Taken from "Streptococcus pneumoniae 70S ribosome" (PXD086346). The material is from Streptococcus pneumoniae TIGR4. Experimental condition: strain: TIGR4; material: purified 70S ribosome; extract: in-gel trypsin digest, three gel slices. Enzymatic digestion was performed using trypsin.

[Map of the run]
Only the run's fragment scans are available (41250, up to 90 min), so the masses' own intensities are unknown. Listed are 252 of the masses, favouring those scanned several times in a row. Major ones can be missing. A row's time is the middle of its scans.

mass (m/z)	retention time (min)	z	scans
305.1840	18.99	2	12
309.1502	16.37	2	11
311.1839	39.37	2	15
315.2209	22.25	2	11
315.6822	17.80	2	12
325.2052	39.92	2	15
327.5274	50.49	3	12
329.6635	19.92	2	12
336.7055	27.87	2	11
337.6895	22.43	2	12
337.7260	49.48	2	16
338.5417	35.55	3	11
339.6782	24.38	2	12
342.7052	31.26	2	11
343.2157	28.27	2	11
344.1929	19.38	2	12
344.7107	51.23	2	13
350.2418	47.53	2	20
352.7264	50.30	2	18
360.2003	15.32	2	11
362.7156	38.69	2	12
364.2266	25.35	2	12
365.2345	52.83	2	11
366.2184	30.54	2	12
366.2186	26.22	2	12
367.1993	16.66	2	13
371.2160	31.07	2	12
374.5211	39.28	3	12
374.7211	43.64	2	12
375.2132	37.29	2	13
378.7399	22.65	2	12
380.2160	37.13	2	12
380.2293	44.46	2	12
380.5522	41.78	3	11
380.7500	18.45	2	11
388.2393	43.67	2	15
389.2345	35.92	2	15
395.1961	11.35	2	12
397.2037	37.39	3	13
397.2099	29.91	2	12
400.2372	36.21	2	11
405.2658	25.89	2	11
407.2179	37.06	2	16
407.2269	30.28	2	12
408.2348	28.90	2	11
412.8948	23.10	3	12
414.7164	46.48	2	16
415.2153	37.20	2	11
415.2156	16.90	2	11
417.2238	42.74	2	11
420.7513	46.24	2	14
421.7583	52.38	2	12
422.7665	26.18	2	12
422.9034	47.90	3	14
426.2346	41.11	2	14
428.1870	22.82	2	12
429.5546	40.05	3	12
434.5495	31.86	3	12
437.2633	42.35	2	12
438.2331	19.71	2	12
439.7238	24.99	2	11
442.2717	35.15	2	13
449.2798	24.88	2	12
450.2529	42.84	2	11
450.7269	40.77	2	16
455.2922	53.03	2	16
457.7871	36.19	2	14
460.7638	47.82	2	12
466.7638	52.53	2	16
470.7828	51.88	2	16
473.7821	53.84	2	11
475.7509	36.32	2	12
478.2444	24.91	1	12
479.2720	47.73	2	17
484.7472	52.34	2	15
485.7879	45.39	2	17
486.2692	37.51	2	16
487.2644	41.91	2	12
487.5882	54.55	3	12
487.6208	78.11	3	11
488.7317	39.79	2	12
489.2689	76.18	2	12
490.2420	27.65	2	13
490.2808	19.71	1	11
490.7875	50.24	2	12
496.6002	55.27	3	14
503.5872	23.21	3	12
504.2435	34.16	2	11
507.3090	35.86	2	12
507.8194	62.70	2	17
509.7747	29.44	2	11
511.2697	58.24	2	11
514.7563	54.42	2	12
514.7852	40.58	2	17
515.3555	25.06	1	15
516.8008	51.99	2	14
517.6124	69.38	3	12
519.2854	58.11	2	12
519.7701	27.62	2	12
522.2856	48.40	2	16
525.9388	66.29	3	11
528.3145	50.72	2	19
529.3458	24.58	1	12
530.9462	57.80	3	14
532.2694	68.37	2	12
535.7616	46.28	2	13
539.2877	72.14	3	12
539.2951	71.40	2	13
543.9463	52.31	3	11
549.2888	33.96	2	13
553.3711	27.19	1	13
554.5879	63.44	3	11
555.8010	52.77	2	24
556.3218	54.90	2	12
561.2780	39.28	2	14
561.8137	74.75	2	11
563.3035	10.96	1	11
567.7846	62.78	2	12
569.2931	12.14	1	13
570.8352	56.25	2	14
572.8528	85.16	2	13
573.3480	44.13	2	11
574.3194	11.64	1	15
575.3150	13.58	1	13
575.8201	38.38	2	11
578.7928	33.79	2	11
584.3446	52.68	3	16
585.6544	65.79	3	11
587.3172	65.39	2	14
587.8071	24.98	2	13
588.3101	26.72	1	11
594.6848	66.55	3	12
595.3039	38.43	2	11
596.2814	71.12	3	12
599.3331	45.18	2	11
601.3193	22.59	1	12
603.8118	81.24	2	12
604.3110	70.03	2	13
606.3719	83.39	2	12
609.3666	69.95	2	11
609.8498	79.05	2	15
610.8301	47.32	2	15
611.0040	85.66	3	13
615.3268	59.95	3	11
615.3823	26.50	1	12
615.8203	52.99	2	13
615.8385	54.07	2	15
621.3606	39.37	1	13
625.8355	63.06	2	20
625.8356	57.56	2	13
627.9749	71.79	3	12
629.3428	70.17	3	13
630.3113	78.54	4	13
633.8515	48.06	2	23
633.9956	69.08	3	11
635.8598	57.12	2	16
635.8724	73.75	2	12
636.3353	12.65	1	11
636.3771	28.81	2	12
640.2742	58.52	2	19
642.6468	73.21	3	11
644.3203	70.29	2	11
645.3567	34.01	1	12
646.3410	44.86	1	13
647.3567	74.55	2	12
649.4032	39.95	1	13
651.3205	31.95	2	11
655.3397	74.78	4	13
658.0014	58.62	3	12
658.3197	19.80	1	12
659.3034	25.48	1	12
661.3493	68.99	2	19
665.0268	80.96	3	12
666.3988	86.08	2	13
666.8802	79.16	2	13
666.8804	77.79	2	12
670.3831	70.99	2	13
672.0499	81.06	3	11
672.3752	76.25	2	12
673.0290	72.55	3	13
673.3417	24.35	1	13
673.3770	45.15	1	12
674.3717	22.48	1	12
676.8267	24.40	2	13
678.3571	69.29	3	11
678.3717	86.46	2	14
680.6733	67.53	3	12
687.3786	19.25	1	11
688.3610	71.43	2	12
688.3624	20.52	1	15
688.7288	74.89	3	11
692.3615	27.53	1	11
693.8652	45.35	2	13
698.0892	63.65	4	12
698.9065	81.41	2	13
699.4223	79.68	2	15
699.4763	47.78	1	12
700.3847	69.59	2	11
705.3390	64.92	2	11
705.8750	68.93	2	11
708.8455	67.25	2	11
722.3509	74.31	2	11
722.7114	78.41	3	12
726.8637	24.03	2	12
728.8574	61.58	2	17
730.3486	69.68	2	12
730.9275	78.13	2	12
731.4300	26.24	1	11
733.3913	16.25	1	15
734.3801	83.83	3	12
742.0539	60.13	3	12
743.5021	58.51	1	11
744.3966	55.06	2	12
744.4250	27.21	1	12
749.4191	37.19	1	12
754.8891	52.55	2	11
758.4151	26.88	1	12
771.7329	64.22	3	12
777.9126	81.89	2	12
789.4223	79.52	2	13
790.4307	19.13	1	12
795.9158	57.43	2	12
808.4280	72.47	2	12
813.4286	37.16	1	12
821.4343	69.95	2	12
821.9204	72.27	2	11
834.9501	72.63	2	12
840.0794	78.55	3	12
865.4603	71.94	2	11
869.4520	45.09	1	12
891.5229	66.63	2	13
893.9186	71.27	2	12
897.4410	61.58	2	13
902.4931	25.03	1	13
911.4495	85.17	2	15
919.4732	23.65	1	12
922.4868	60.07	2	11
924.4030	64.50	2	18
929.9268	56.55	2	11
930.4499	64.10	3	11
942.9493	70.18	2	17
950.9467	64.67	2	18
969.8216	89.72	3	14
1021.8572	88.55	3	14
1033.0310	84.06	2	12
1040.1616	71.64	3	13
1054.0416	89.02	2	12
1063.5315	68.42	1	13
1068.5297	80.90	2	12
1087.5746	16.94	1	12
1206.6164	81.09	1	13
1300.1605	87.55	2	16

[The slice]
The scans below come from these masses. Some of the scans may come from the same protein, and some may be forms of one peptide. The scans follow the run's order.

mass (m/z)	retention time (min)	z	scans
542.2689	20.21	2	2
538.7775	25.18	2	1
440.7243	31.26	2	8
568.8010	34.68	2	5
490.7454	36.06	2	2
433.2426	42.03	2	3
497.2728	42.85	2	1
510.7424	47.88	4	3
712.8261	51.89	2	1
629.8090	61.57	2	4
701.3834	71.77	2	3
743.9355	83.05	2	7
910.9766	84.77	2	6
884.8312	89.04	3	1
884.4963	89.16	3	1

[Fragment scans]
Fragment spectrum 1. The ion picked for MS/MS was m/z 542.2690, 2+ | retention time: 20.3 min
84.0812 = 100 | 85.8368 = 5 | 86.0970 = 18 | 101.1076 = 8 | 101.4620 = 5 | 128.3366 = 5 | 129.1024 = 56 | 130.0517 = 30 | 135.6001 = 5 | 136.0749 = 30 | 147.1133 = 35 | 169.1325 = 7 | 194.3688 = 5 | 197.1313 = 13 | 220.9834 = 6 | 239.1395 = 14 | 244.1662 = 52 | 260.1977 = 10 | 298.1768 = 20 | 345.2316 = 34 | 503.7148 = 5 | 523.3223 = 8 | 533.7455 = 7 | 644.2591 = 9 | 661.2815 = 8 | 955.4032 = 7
ID: KDESSNYLK
How sure: moderate
Protein: Methyltransferase (SP_1378, A0A0H2UQI1), if the peptide is right
Identified fragments: 84.0812 is K-17 immonium, 86.0970 is L/I immonium, 101.1076 is a1, 129.1024 is y1-18, 136.0749 is Y immonium, 147.1133 is y1, 260.1977 is y2, 644.2591 is b6-17, 661.2815 is b6

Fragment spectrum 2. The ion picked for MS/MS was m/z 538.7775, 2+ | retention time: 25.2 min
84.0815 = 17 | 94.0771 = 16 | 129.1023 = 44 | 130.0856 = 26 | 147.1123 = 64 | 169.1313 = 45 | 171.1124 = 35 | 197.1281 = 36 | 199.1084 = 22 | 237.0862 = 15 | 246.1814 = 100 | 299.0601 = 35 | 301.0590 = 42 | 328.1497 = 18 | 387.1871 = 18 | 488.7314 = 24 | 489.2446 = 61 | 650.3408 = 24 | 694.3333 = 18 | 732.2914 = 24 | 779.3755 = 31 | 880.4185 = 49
ID: VPTESTTDVK
How sure: very high
Protein: DUF4300 domain-containing protein (SP_0899, A0A0H2UPK1)
Identified fragments: 84.0815 is K-17 immonium, 129.1023 is y1-18, 130.0856 is y1-17, 147.1123 is y1, 169.1313 is a2, 171.1124 is int(PT-28), 197.1281 is b2, 199.1084 is int(PT), 246.1814 is y2, 328.1497 is int(PTE), 489.2446 is y9^2, 650.3408 is y6, 779.3755 is y7, 880.4185 is y8

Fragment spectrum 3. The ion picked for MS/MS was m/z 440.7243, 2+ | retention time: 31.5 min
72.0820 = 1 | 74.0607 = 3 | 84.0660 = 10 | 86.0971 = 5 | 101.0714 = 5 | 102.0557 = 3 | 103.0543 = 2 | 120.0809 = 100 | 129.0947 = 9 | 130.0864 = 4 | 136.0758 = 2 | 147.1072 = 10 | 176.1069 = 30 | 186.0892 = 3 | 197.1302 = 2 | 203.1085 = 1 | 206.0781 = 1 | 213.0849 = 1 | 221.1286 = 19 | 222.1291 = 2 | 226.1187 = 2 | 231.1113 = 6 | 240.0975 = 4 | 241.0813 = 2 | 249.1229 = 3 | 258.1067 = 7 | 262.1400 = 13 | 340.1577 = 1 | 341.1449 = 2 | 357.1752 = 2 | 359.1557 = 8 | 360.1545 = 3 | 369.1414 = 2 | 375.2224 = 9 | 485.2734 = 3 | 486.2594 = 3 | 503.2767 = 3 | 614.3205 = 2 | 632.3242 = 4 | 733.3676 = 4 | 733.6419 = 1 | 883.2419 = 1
ID: FTEQIDK
How sure: very high
Protein: Methyltransferase (SP_1378, A0A0H2UQI1)
Identified fragments: 74.0607 is T immonium, 86.0971 is L/I immonium, 101.0714 is Q immonium, 102.0557 is E immonium, 120.0809 is F immonium, 130.0864 is y1-17, 221.1286 is a2, 231.1113 is b2-18, 240.0975 is int(EQ-18), 249.1229 is b2, 258.1067 is int(EQ), 262.1400 is y2, 341.1449 is int(TEQ-18), 357.1752 is int(QID), 359.1557 is int(TEQ), 360.1545 is b3-18, 375.2224 is y3, 485.2734 is y4-18, 486.2594 is y4-17, 503.2767 is y4, 614.3205 is y5-18, 632.3242 is y5, 733.3676 is y6

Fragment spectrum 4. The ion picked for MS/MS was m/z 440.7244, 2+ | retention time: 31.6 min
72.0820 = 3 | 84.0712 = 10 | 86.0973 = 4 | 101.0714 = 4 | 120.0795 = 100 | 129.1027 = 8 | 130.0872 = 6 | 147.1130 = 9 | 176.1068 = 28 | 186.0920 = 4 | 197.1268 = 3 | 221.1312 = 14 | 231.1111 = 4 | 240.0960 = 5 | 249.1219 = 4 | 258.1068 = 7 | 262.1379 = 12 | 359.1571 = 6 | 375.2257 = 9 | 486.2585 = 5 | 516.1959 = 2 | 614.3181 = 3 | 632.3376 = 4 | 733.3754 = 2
Same precursor as scan 3 and at about the same time. The peaks in common include that scan's b2, y2, y3, y5 and y6.
ID: FTEQIDK
How sure: very high
Protein: Methyltransferase (SP_1378, A0A0H2UQI1)
Identified fragments: 86.0973 is L/I immonium, 101.0714 is Q immonium, 120.0795 is F immonium, 129.1027 is y1-18, 130.0872 is y1-17, 147.1130 is y1, 221.1312 is a2, 231.1111 is b2-18, 249.1219 is b2, 258.1068 is int(EQ), 262.1379 is y2, 359.1571 is int(TEQ), 375.2257 is y3, 486.2585 is y4-17, 614.3181 is y5-18, 632.3376 is y5, 733.3754 is y6

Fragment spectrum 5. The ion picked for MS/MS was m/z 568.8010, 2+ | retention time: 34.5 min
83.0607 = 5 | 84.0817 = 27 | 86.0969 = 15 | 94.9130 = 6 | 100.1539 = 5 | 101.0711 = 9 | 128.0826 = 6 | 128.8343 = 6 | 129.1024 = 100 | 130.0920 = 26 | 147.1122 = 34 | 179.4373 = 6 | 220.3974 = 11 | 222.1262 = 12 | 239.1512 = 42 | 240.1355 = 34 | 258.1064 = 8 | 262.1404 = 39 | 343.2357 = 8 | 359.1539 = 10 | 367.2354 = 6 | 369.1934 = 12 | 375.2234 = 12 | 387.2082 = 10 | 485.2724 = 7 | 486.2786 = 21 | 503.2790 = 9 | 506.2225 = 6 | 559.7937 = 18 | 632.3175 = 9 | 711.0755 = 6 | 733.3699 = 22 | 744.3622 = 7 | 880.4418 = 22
Against scan 4, this peptide measures about 256.15 Da heavier. Recurring here: that scan's y1, y2, y3 and y6.
ID: QKFTEQIDK
How sure: very high
Protein: Methyltransferase (SP_1378, A0A0H2UQI1)
Identified fragments: 84.0817 is K-17 immonium, 86.0969 is L/I immonium, 101.0711 is a1, 129.1024 is y1-18, 147.1122 is y1, 239.1512 is b2-18, 240.1355 is b2-17, 258.1064 is int(EQ), 262.1404 is y2, 359.1539 is int(TEQ), 375.2234 is y3, 387.2082 is b3-17, 485.2724 is y4-18, 503.2790 is y4, 506.2225 is int(FTEQ), 559.7937 is precursor-18^2, 632.3175 is y5, 733.3699 is y6, 744.3622 is b6-18, 880.4418 is y7

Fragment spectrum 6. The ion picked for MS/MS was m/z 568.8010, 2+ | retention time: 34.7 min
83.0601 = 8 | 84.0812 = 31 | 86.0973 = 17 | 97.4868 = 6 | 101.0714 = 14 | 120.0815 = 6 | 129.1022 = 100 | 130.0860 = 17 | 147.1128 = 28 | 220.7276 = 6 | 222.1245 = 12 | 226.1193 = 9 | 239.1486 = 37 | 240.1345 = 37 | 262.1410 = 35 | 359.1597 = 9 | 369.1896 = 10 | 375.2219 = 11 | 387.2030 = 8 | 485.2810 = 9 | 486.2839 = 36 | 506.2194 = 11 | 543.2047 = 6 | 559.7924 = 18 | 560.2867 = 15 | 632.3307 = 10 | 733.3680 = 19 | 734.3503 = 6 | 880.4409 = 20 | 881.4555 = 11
The same precursor as scan 5 and at about the same time. The peaks in common include that scan's y1, y2, y3, y5, y6 and y7.
ID: QKFTEQIDK
How sure: very high
Protein: Methyltransferase (SP_1378, A0A0H2UQI1)
Identified fragments: 84.0812 is K-17 immonium, 86.0973 is L/I immonium, 101.0714 is a1, 120.0815 is F immonium, 129.1022 is y1-18, 130.0860 is y1-17, 147.1128 is y1, 239.1486 is b2-18, 240.1345 is b2-17, 262.1410 is y2, 375.2219 is y3, 387.2030 is b3-17, 485.2810 is y4-18, 559.7924 is precursor-18^2, 560.2867 is precursor-17^2, 632.3307 is y5, 733.3680 is y6, 880.4409 is y7

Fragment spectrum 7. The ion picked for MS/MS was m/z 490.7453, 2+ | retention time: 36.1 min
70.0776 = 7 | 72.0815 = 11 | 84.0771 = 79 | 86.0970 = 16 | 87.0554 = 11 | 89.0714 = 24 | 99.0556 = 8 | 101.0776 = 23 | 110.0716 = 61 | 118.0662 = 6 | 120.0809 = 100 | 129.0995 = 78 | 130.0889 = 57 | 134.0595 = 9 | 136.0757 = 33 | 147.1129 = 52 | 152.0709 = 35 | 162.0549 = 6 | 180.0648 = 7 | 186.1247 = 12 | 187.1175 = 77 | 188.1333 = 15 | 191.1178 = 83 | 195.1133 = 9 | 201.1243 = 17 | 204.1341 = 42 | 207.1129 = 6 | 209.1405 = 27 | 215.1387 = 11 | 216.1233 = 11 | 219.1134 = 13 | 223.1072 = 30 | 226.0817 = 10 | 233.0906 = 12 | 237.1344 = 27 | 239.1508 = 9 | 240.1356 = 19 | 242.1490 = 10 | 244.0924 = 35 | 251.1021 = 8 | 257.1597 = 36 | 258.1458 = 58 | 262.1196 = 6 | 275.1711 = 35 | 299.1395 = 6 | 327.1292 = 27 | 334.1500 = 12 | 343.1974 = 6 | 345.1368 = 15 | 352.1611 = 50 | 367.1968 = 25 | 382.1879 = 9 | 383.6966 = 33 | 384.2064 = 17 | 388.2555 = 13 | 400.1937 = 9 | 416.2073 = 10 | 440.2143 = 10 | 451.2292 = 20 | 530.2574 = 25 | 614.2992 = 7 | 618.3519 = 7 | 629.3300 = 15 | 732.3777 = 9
ID: DVHVYYGK
How sure: very high
Protein: Phosphate import ATP-binding protein PstB 2 (pstB2, Q97Q34)
Identified fragments: 72.0815 is V immonium, 110.0716 is H immonium, 136.0757 is Y immonium, 147.1129 is y1, 186.1247 is y2-18, 204.1341 is y2, 334.1500 is b3-18, 352.1611 is b3, 367.1968 is y3, 383.6966 is y6^2, 451.2292 is b4, 530.2574 is y4, 614.2992 is b5, 629.3300 is y5

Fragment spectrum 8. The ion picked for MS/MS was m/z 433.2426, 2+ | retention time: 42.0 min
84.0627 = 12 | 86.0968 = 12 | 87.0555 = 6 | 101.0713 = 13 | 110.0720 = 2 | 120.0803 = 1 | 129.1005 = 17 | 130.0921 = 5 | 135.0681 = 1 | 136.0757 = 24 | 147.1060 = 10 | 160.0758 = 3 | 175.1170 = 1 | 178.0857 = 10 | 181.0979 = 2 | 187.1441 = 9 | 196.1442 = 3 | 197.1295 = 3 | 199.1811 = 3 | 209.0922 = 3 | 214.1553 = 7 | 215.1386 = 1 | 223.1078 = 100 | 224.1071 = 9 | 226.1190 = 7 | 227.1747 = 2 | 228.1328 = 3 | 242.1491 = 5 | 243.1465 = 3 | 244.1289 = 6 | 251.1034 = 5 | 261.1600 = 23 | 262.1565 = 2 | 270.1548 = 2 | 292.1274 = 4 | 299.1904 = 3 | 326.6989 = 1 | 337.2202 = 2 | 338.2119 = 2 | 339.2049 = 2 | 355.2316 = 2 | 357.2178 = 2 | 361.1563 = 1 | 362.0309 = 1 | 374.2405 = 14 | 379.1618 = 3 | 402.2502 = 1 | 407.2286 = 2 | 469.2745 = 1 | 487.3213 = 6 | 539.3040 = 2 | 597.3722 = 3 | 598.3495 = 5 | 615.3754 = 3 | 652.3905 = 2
ID: SYQILNK
How sure: very high
Protein: Methyltransferase (SP_1378, A0A0H2UQI1)
Identified fragments: 86.0968 is L/I immonium, 87.0555 is N immonium, 101.0713 is Q immonium, 136.0757 is Y immonium, 199.1811 is int(IL-28), 214.1553 is int(QI-28), 223.1078 is a2, 227.1747 is int(IL), 228.1328 is int(LN), 242.1491 is int(QI), 243.1465 is y2-18, 244.1289 is y2-17, 251.1034 is b2, 261.1600 is y2, 292.1274 is int(YQ), 355.2316 is int(QIL), 357.2178 is y3-17, 361.1563 is b3-18, 374.2405 is y3, 379.1618 is b3, 469.2745 is int(QILN), 487.3213 is y4, 598.3495 is y5-17, 615.3754 is y5

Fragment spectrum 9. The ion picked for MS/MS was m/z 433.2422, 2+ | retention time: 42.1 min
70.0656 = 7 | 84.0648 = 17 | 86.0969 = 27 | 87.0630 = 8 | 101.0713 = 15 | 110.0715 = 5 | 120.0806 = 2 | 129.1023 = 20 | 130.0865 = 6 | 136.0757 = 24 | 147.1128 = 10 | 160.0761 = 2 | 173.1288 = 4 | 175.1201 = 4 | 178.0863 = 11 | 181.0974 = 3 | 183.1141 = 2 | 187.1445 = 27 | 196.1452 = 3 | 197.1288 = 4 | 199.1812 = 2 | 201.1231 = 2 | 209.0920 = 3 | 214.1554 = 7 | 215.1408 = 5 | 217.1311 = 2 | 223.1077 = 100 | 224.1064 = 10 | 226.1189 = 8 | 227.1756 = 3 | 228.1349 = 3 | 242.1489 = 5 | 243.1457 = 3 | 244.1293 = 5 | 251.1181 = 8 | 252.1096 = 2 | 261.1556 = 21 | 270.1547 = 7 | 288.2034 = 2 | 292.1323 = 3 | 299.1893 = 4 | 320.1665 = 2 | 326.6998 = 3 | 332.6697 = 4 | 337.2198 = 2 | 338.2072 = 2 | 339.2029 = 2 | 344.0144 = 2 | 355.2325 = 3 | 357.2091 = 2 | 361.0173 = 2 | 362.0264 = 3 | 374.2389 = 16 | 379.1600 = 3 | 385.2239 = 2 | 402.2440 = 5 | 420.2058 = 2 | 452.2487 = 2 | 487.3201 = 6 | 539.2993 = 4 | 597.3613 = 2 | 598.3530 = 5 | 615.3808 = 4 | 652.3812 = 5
The same precursor as scan 8 and at about the same time. The peaks in common include that scan's b3, y2, y3, y4 and y5.
ID: SYQILNK
How sure: very high
Protein: Methyltransferase (SP_1378, A0A0H2UQI1)
Identified fragments: 86.0969 is L/I immonium, 101.0713 is Q immonium, 129.1023 is y1-18, 130.0865 is y1-17, 136.0757 is Y immonium, 147.1128 is y1, 199.1812 is int(IL-28), 214.1554 is int(QI-28), 223.1077 is a2, 227.1756 is int(IL), 228.1349 is int(LN), 242.1489 is int(QI), 243.1457 is y2-18, 244.1293 is y2-17, 261.1556 is y2, 355.2325 is int(QIL), 357.2091 is y3-17, 374.2389 is y3, 379.1600 is b3, 487.3201 is y4, 598.3530 is y5-17, 615.3808 is y5

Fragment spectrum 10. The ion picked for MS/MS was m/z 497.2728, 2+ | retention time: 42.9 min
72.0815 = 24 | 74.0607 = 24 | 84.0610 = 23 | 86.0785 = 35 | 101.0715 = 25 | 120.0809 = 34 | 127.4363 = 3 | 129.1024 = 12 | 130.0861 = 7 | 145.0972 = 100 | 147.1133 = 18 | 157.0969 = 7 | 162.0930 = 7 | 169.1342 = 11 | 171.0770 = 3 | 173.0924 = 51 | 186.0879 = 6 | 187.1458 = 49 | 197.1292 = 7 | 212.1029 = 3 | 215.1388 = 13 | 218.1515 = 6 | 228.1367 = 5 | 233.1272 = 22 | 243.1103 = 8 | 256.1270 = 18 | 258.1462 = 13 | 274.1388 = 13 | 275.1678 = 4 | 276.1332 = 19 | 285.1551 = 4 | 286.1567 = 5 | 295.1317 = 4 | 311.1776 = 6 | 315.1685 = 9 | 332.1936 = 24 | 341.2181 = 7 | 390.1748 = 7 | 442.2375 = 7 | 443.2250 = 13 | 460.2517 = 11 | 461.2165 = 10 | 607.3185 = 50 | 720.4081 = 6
ID: TATIFQNAK
How sure: very high
Protein: Phosphate import ATP-binding protein PstB 2 (pstB2, Q97Q34)
Identified fragments: 74.0607 is a1, 101.0715 is Q immonium, 120.0809 is F immonium, 129.1024 is y1-18, 130.0861 is y1-17, 145.0972 is a2, 147.1133 is y1, 173.0924 is b2, 186.0879 is int(NA), 187.1458 is int(TI-28), 197.1292 is int(TI-18), 215.1388 is int(TI), 218.1515 is y2, 243.1103 is int(QN), 256.1270 is b3-18, 274.1388 is b3, 276.1332 is int(FQ), 315.1685 is y3-17, 332.1936 is y3, 390.1748 is int(FQN), 443.2250 is y4-17, 460.2517 is y4, 461.2165 is int(FQNA), 607.3185 is y5, 720.4081 is y6

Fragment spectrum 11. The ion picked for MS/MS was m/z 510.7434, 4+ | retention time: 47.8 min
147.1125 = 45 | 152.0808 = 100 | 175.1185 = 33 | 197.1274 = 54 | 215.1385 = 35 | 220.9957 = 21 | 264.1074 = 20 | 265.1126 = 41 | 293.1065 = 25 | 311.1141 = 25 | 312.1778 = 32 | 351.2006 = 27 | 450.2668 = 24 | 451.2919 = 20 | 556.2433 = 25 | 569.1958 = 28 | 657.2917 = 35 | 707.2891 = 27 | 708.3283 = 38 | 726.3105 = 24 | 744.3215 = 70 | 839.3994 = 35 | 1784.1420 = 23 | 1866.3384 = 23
ID: ELSQAHFQANGLSTDEHR
How sure: high
Protein: Methyltransferase (SP_1378, A0A0H2UQI1)
Identified fragments: 175.1185 is y1, 215.1385 is a2, 312.1778 is y2, 556.2433 is y4, 657.2917 is y5, 726.3105 is y6-18, 744.3215 is y6, 839.3994 is y7-18

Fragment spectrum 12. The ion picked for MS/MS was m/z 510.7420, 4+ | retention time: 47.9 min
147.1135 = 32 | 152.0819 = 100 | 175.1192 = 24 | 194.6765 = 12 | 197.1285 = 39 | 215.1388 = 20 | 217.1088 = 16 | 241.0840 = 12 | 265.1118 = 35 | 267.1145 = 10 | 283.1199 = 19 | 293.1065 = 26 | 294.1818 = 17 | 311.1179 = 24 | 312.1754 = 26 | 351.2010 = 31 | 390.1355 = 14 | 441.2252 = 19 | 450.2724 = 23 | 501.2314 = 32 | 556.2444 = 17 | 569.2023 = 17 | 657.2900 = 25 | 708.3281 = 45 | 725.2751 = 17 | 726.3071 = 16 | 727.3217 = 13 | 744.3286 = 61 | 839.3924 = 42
Same precursor as scan 11 and at about the same time. Recurring here: scan 11's y1, y2, y4, y5 and y6.
ID: ELSQAHFQANGLSTDEHR
How sure: high
Protein: Methyltransferase (SP_1378, A0A0H2UQI1)
Identified fragments: 175.1192 is y1, 215.1388 is a2, 312.1754 is y2, 441.2252 is y3, 556.2444 is y4, 657.2900 is y5, 726.3071 is y6-18, 744.3286 is y6, 839.3924 is y7-18

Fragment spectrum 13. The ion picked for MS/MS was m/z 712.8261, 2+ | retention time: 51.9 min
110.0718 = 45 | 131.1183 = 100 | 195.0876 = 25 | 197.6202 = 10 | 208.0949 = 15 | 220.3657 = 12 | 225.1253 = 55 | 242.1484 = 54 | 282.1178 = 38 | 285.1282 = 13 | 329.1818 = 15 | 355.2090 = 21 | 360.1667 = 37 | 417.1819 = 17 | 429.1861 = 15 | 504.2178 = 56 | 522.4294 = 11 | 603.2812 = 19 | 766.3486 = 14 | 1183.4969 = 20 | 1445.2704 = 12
ID: LQSTNDYVSGHFG
How sure: very high
Protein: Phosphate import ATP-binding protein PstB 2 (pstB2, Q97Q34)
Identified fragments: 110.0718 is H immonium, 195.0876 is int(GH), 225.1253 is b2-17, 242.1484 is b2, 282.1178 is int(SGH), 329.1818 is b3, 360.1667 is y3, 417.1819 is y4, 429.1861 is int(SGHF), 504.2178 is y5, 603.2812 is y6, 766.3486 is y7, 1183.4969 is y11

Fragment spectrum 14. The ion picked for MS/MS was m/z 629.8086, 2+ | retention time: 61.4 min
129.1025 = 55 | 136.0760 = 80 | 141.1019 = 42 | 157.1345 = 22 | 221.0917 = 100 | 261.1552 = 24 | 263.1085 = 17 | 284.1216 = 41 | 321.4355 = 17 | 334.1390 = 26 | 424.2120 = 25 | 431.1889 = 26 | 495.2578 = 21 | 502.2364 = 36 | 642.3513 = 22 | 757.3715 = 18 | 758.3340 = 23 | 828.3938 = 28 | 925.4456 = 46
ID: YGLPADFAYNK
How sure: very high
Protein: Methyltransferase (SP_1378, A0A0H2UQI1)
Identified fragments: 129.1025 is y1-18, 136.0760 is Y immonium, 221.0917 is b2, 261.1552 is y2, 334.1390 is int(ADF), 424.2120 is y3, 495.2578 is y4, 828.3938 is y7, 925.4456 is y8

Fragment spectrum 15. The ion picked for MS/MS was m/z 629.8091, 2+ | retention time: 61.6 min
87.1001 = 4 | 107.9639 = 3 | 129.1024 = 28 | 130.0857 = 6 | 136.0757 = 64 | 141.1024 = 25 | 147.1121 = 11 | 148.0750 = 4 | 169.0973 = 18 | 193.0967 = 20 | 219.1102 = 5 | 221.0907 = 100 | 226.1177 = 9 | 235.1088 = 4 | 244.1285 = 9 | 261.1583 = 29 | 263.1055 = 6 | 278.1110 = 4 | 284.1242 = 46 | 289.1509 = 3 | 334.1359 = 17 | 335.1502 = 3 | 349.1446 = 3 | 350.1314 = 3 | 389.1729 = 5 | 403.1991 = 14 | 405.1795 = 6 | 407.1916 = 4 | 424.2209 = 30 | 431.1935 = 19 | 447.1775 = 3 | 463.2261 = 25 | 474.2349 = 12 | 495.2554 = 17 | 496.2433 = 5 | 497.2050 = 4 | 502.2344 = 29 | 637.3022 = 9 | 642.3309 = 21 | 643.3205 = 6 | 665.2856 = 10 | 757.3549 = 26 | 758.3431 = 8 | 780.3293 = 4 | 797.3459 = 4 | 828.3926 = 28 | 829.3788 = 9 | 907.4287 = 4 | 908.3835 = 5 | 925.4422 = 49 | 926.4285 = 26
Same precursor as scan 14 and at about the same time. Recurring here: scan 14's b2, y2, y3, y4, y7 and y8.
ID: YGLPADFAYNK
How sure: very high
Protein: Methyltransferase (SP_1378, A0A0H2UQI1)
Identified fragments: 129.1024 is y1-18, 130.0857 is y1-17, 136.0757 is Y immonium, 141.1024 is int(PA-28), 147.1121 is y1, 169.0973 is int(PA), 193.0967 is a2, 221.0907 is b2, 235.1088 is int(AY), 244.1285 is y2-17, 261.1583 is y2, 263.1055 is int(DF), 284.1242 is int(PAD), 405.1795 is int(ADFA), 407.1916 is y3-17, 424.2209 is y3, 431.1935 is int(PADF), 463.2261 is y8^2, 495.2554 is y4, 497.2050 is int(DFAY), 502.2344 is int(PADFA), 642.3309 is y5, 757.3549 is y6, 828.3926 is y7, 907.4287 is y8-18, 925.4422 is y8

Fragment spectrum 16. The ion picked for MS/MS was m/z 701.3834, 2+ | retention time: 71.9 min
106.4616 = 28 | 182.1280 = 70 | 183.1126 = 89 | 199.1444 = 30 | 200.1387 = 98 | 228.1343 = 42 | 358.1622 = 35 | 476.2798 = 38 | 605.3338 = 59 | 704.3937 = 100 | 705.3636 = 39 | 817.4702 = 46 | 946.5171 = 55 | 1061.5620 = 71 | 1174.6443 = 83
ID: QVLDEIVETSLR
How sure: very high
Protein: Phosphate import ATP-binding protein PstB 2 (pstB2, Q97Q34)
Identified fragments: 200.1387 is a2, 228.1343 is b2, 358.1622 is int(LDE), 476.2798 is y4, 605.3338 is y5, 704.3937 is y6, 817.4702 is y7, 946.5171 is y8, 1061.5620 is y9, 1174.6443 is y10

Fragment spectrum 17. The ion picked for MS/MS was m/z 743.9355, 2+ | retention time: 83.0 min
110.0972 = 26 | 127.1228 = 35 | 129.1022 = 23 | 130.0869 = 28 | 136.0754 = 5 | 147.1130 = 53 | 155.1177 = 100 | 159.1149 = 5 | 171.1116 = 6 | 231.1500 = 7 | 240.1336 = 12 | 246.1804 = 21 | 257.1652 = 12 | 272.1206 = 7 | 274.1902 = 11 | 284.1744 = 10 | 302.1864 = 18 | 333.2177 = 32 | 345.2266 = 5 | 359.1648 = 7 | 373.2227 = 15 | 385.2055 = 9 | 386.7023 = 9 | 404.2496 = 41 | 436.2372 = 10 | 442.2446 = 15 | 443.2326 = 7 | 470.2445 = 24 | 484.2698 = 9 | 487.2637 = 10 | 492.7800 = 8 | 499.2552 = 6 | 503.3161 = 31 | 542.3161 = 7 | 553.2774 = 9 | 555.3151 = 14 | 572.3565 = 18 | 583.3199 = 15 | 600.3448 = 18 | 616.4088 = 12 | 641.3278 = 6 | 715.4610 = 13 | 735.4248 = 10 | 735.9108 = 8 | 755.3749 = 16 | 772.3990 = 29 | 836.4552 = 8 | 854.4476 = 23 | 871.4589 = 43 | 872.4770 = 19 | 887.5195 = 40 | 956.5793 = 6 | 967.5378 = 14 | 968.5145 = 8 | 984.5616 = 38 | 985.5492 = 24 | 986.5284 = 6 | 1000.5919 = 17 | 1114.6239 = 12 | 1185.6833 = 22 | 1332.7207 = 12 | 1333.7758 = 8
ID: none found

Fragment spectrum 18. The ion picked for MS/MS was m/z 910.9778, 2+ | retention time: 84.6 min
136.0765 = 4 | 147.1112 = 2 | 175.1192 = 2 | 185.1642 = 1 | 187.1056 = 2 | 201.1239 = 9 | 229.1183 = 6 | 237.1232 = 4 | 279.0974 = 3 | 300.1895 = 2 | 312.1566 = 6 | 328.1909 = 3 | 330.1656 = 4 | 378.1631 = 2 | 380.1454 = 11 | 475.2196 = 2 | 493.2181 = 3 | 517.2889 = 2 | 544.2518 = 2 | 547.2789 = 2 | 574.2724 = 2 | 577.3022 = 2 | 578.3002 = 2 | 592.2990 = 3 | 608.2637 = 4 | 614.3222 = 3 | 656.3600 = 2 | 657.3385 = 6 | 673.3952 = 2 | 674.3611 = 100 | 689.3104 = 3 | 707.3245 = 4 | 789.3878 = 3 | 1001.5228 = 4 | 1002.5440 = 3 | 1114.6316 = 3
ID: DLTYDVIVLDPPSFAR
How sure: very high
Protein: Methyltransferase (SP_1378, A0A0H2UQI1)
Identified fragments: 136.0765 is Y immonium, 175.1192 is y1, 201.1239 is a2, 229.1183 is b2, 279.0974 is int(YD), 312.1566 is b3-18, 330.1656 is b3, 378.1631 is int(YDV), 380.1454 is int(TYD), 475.2196 is b4-18, 657.3385 is y6-17, 674.3611 is y6, 689.3104 is b6-18, 707.3245 is b6, 789.3878 is y7, 1114.6316 is y10

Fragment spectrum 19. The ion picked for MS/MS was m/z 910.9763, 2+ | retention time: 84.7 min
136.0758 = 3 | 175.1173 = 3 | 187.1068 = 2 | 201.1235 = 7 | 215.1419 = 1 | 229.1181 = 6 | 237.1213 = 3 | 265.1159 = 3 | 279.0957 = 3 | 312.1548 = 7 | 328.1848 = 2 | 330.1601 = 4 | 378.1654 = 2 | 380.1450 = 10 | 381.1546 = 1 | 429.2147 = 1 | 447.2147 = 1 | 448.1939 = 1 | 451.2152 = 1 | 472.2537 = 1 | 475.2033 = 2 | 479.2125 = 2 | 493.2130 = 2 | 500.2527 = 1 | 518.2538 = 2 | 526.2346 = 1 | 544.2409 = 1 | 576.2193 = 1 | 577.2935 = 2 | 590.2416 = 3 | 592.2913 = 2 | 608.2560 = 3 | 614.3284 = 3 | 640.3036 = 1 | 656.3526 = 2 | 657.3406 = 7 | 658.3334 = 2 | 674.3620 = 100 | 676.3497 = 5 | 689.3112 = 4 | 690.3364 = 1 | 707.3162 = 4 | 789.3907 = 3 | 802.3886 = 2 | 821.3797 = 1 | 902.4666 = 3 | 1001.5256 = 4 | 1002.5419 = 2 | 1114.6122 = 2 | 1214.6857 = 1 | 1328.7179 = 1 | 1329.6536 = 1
Same precursor as scan 18 and at about the same time. The peaks in common include that scan's b2, b3, b6, y1, y6, y7 and y10.
ID: DLTYDVIVLDPPSFAR
How sure: very high
Protein: Methyltransferase (SP_1378, A0A0H2UQI1)
Identified fragments: 136.0758 is Y immonium, 175.1173 is y1, 201.1235 is a2, 229.1181 is b2, 237.1213 is int(TY-28), 265.1159 is int(TY), 279.0957 is int(YD), 312.1548 is b3-18, 328.1848 is int(DVI), 330.1601 is b3, 378.1654 is int(YDV), 380.1450 is int(TYD), 479.2125 is int(TYDV), 590.2416 is b5-18, 608.2560 is b5, 656.3526 is y6-18, 657.3406 is y6-17, 674.3620 is y6, 689.3112 is b6-18, 707.3162 is b6, 789.3907 is y7, 802.3886 is b7-18, 902.4666 is y8, 1001.5256 is y9, 1114.6122 is y10, 1328.7179 is y12

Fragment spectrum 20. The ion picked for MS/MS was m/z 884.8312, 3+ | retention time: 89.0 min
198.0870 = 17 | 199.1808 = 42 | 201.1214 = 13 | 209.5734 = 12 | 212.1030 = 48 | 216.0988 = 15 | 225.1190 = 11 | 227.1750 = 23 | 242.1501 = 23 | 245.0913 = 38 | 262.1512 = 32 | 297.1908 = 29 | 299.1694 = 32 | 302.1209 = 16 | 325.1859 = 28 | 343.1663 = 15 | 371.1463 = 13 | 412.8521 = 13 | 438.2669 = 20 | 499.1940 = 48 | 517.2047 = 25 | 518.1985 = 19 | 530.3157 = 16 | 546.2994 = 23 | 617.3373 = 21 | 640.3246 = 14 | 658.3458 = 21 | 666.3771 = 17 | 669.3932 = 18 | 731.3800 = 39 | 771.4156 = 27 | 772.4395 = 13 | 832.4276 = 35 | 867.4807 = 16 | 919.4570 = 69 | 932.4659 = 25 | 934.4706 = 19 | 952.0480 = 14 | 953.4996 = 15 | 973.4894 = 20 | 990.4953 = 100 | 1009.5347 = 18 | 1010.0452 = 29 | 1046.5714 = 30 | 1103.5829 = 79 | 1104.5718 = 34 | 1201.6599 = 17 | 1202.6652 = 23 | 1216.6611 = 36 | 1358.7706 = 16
ID: LISQSLEILNPGGIIIASTNAANVSR at M+1
How sure: high
Protein: Methyltransferase (SP_1378, A0A0H2UQI1)
Identified fragments: 198.0870 is int(SQ-18), 199.1808 is a2, 201.1214 is int(IS), 212.1030 is int(NP), 216.0988 is int(SQ), 227.1750 is b2, 262.1512 is y2, 325.1859 is int(LNP), 546.2994 is y5, 617.3373 is y6, 731.3800 is y7, 832.4276 is y8, 867.4807 is b8-17, 919.4570 is y9, 990.4953 is y10, 1103.5829 is y11, 1216.6611 is y12

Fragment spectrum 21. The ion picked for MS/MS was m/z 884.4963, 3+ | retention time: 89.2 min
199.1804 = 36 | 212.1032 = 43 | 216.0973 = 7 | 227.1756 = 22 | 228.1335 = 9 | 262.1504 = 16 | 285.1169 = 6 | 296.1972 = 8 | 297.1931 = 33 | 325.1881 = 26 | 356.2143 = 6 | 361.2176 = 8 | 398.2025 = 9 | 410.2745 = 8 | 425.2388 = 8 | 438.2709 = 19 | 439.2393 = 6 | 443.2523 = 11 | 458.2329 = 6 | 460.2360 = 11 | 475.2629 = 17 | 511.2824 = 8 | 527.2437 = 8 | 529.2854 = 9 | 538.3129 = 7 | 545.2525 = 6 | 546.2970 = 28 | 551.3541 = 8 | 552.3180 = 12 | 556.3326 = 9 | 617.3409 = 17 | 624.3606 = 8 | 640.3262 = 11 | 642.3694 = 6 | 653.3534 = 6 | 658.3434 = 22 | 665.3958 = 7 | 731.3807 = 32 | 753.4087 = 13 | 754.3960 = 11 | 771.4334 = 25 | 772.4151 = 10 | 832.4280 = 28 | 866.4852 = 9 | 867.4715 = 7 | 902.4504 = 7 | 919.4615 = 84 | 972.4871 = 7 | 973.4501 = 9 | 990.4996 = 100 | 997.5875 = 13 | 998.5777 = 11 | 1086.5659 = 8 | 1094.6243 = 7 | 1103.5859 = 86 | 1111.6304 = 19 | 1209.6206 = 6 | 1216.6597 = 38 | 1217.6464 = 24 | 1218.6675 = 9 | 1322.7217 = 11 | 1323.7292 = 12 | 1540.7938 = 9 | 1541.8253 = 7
ID: LISQSLEILNPGGIIIASTNAANVSR
How sure: very high
Protein: Methyltransferase (SP_1378, A0A0H2UQI1)
Identified fragments: 199.1804 is a2, 212.1032 is int(NP), 216.0973 is int(SQ), 227.1756 is b2, 228.1335 is int(LN), 262.1504 is y2, 296.1972 is b3-18, 325.1881 is int(LNP), 361.2176 is y3, 425.2388 is b4-17, 438.2709 is int(ILNP), 443.2523 is int(SLEI), 458.2329 is y4-17, 460.2360 is y9^2, 475.2629 is y4, 511.2824 is b5-18, 546.2970 is y5, 551.3541 is int(PGGIII), 617.3409 is y6, 624.3606 is b6-18, 642.3694 is b6, 731.3807 is y7, 753.4087 is b7-18, 754.3960 is b7-17, 771.4334 is b7, 832.4280 is y8, 866.4852 is b8-18, 867.4715 is b8-17, 902.4504 is y9-17, 919.4615 is y9, 972.4871 is y10-18, 990.4996 is y10, 997.5875 is b9, 1086.5659 is y11-17, 1094.6243 is b10-17, 1103.5859 is y11, 1111.6304 is b10, 1216.6597 is y12, 1322.7217 is b13, 1323.7292 is b13 isotope

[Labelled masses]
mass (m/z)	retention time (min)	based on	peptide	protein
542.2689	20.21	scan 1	KDESSNYLK (uncertain)	Methyltransferase (A0A0H2UQI1), if the peptide is right
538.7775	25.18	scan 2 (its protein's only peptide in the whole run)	VPTESTTDVK	DUF4300 domain-containing protein (A0A0H2UPK1) (rests on one peptide)
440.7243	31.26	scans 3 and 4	FTEQIDK	Methyltransferase (A0A0H2UQI1)
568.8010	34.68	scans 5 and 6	QKFTEQIDK	Methyltransferase (A0A0H2UQI1)
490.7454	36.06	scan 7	DVHVYYGK	pstB2
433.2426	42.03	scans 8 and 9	SYQILNK	Methyltransferase (A0A0H2UQI1)
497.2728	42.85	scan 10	TATIFQNAK	pstB2
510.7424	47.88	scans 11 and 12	ELSQAHFQANGLSTDEHR	Methyltransferase (A0A0H2UQI1)
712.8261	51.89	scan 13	LQSTNDYVSGHFG	pstB2
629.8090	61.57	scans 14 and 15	YGLPADFAYNK	Methyltransferase (A0A0H2UQI1)
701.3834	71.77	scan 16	QVLDEIVETSLR	pstB2
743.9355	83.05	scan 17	no label	-
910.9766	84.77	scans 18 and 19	DLTYDVIVLDPPSFAR	Methyltransferase (A0A0H2UQI1)
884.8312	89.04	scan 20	LISQSLEILNPGGIIIASTNAANVSR at M+1	Methyltransferase (A0A0H2UQI1)
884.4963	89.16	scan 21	LISQSLEILNPGGIIIASTNAANVSR	Methyltransferase (A0A0H2UQI1)

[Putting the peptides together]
- Scans 3, 4, 5, 6, 8, 9, 11, 12, 14, 15, 18, 19, 20 and 21: 7 peptides of Methyltransferase (SP_1378, A0A0H2UQI1). These scans cover residues 252-269, 286-301, 316-350 and 356-373 of its 390 residues. Scan 1 may belong here too.
- Scans 7, 10, 13 and 16: 4 peptides of Phosphate import ATP-binding protein PstB 2 (pstB2, Q97Q34). These scans cover residues 25-32, 134-145 and 246-267 of its 267 residues.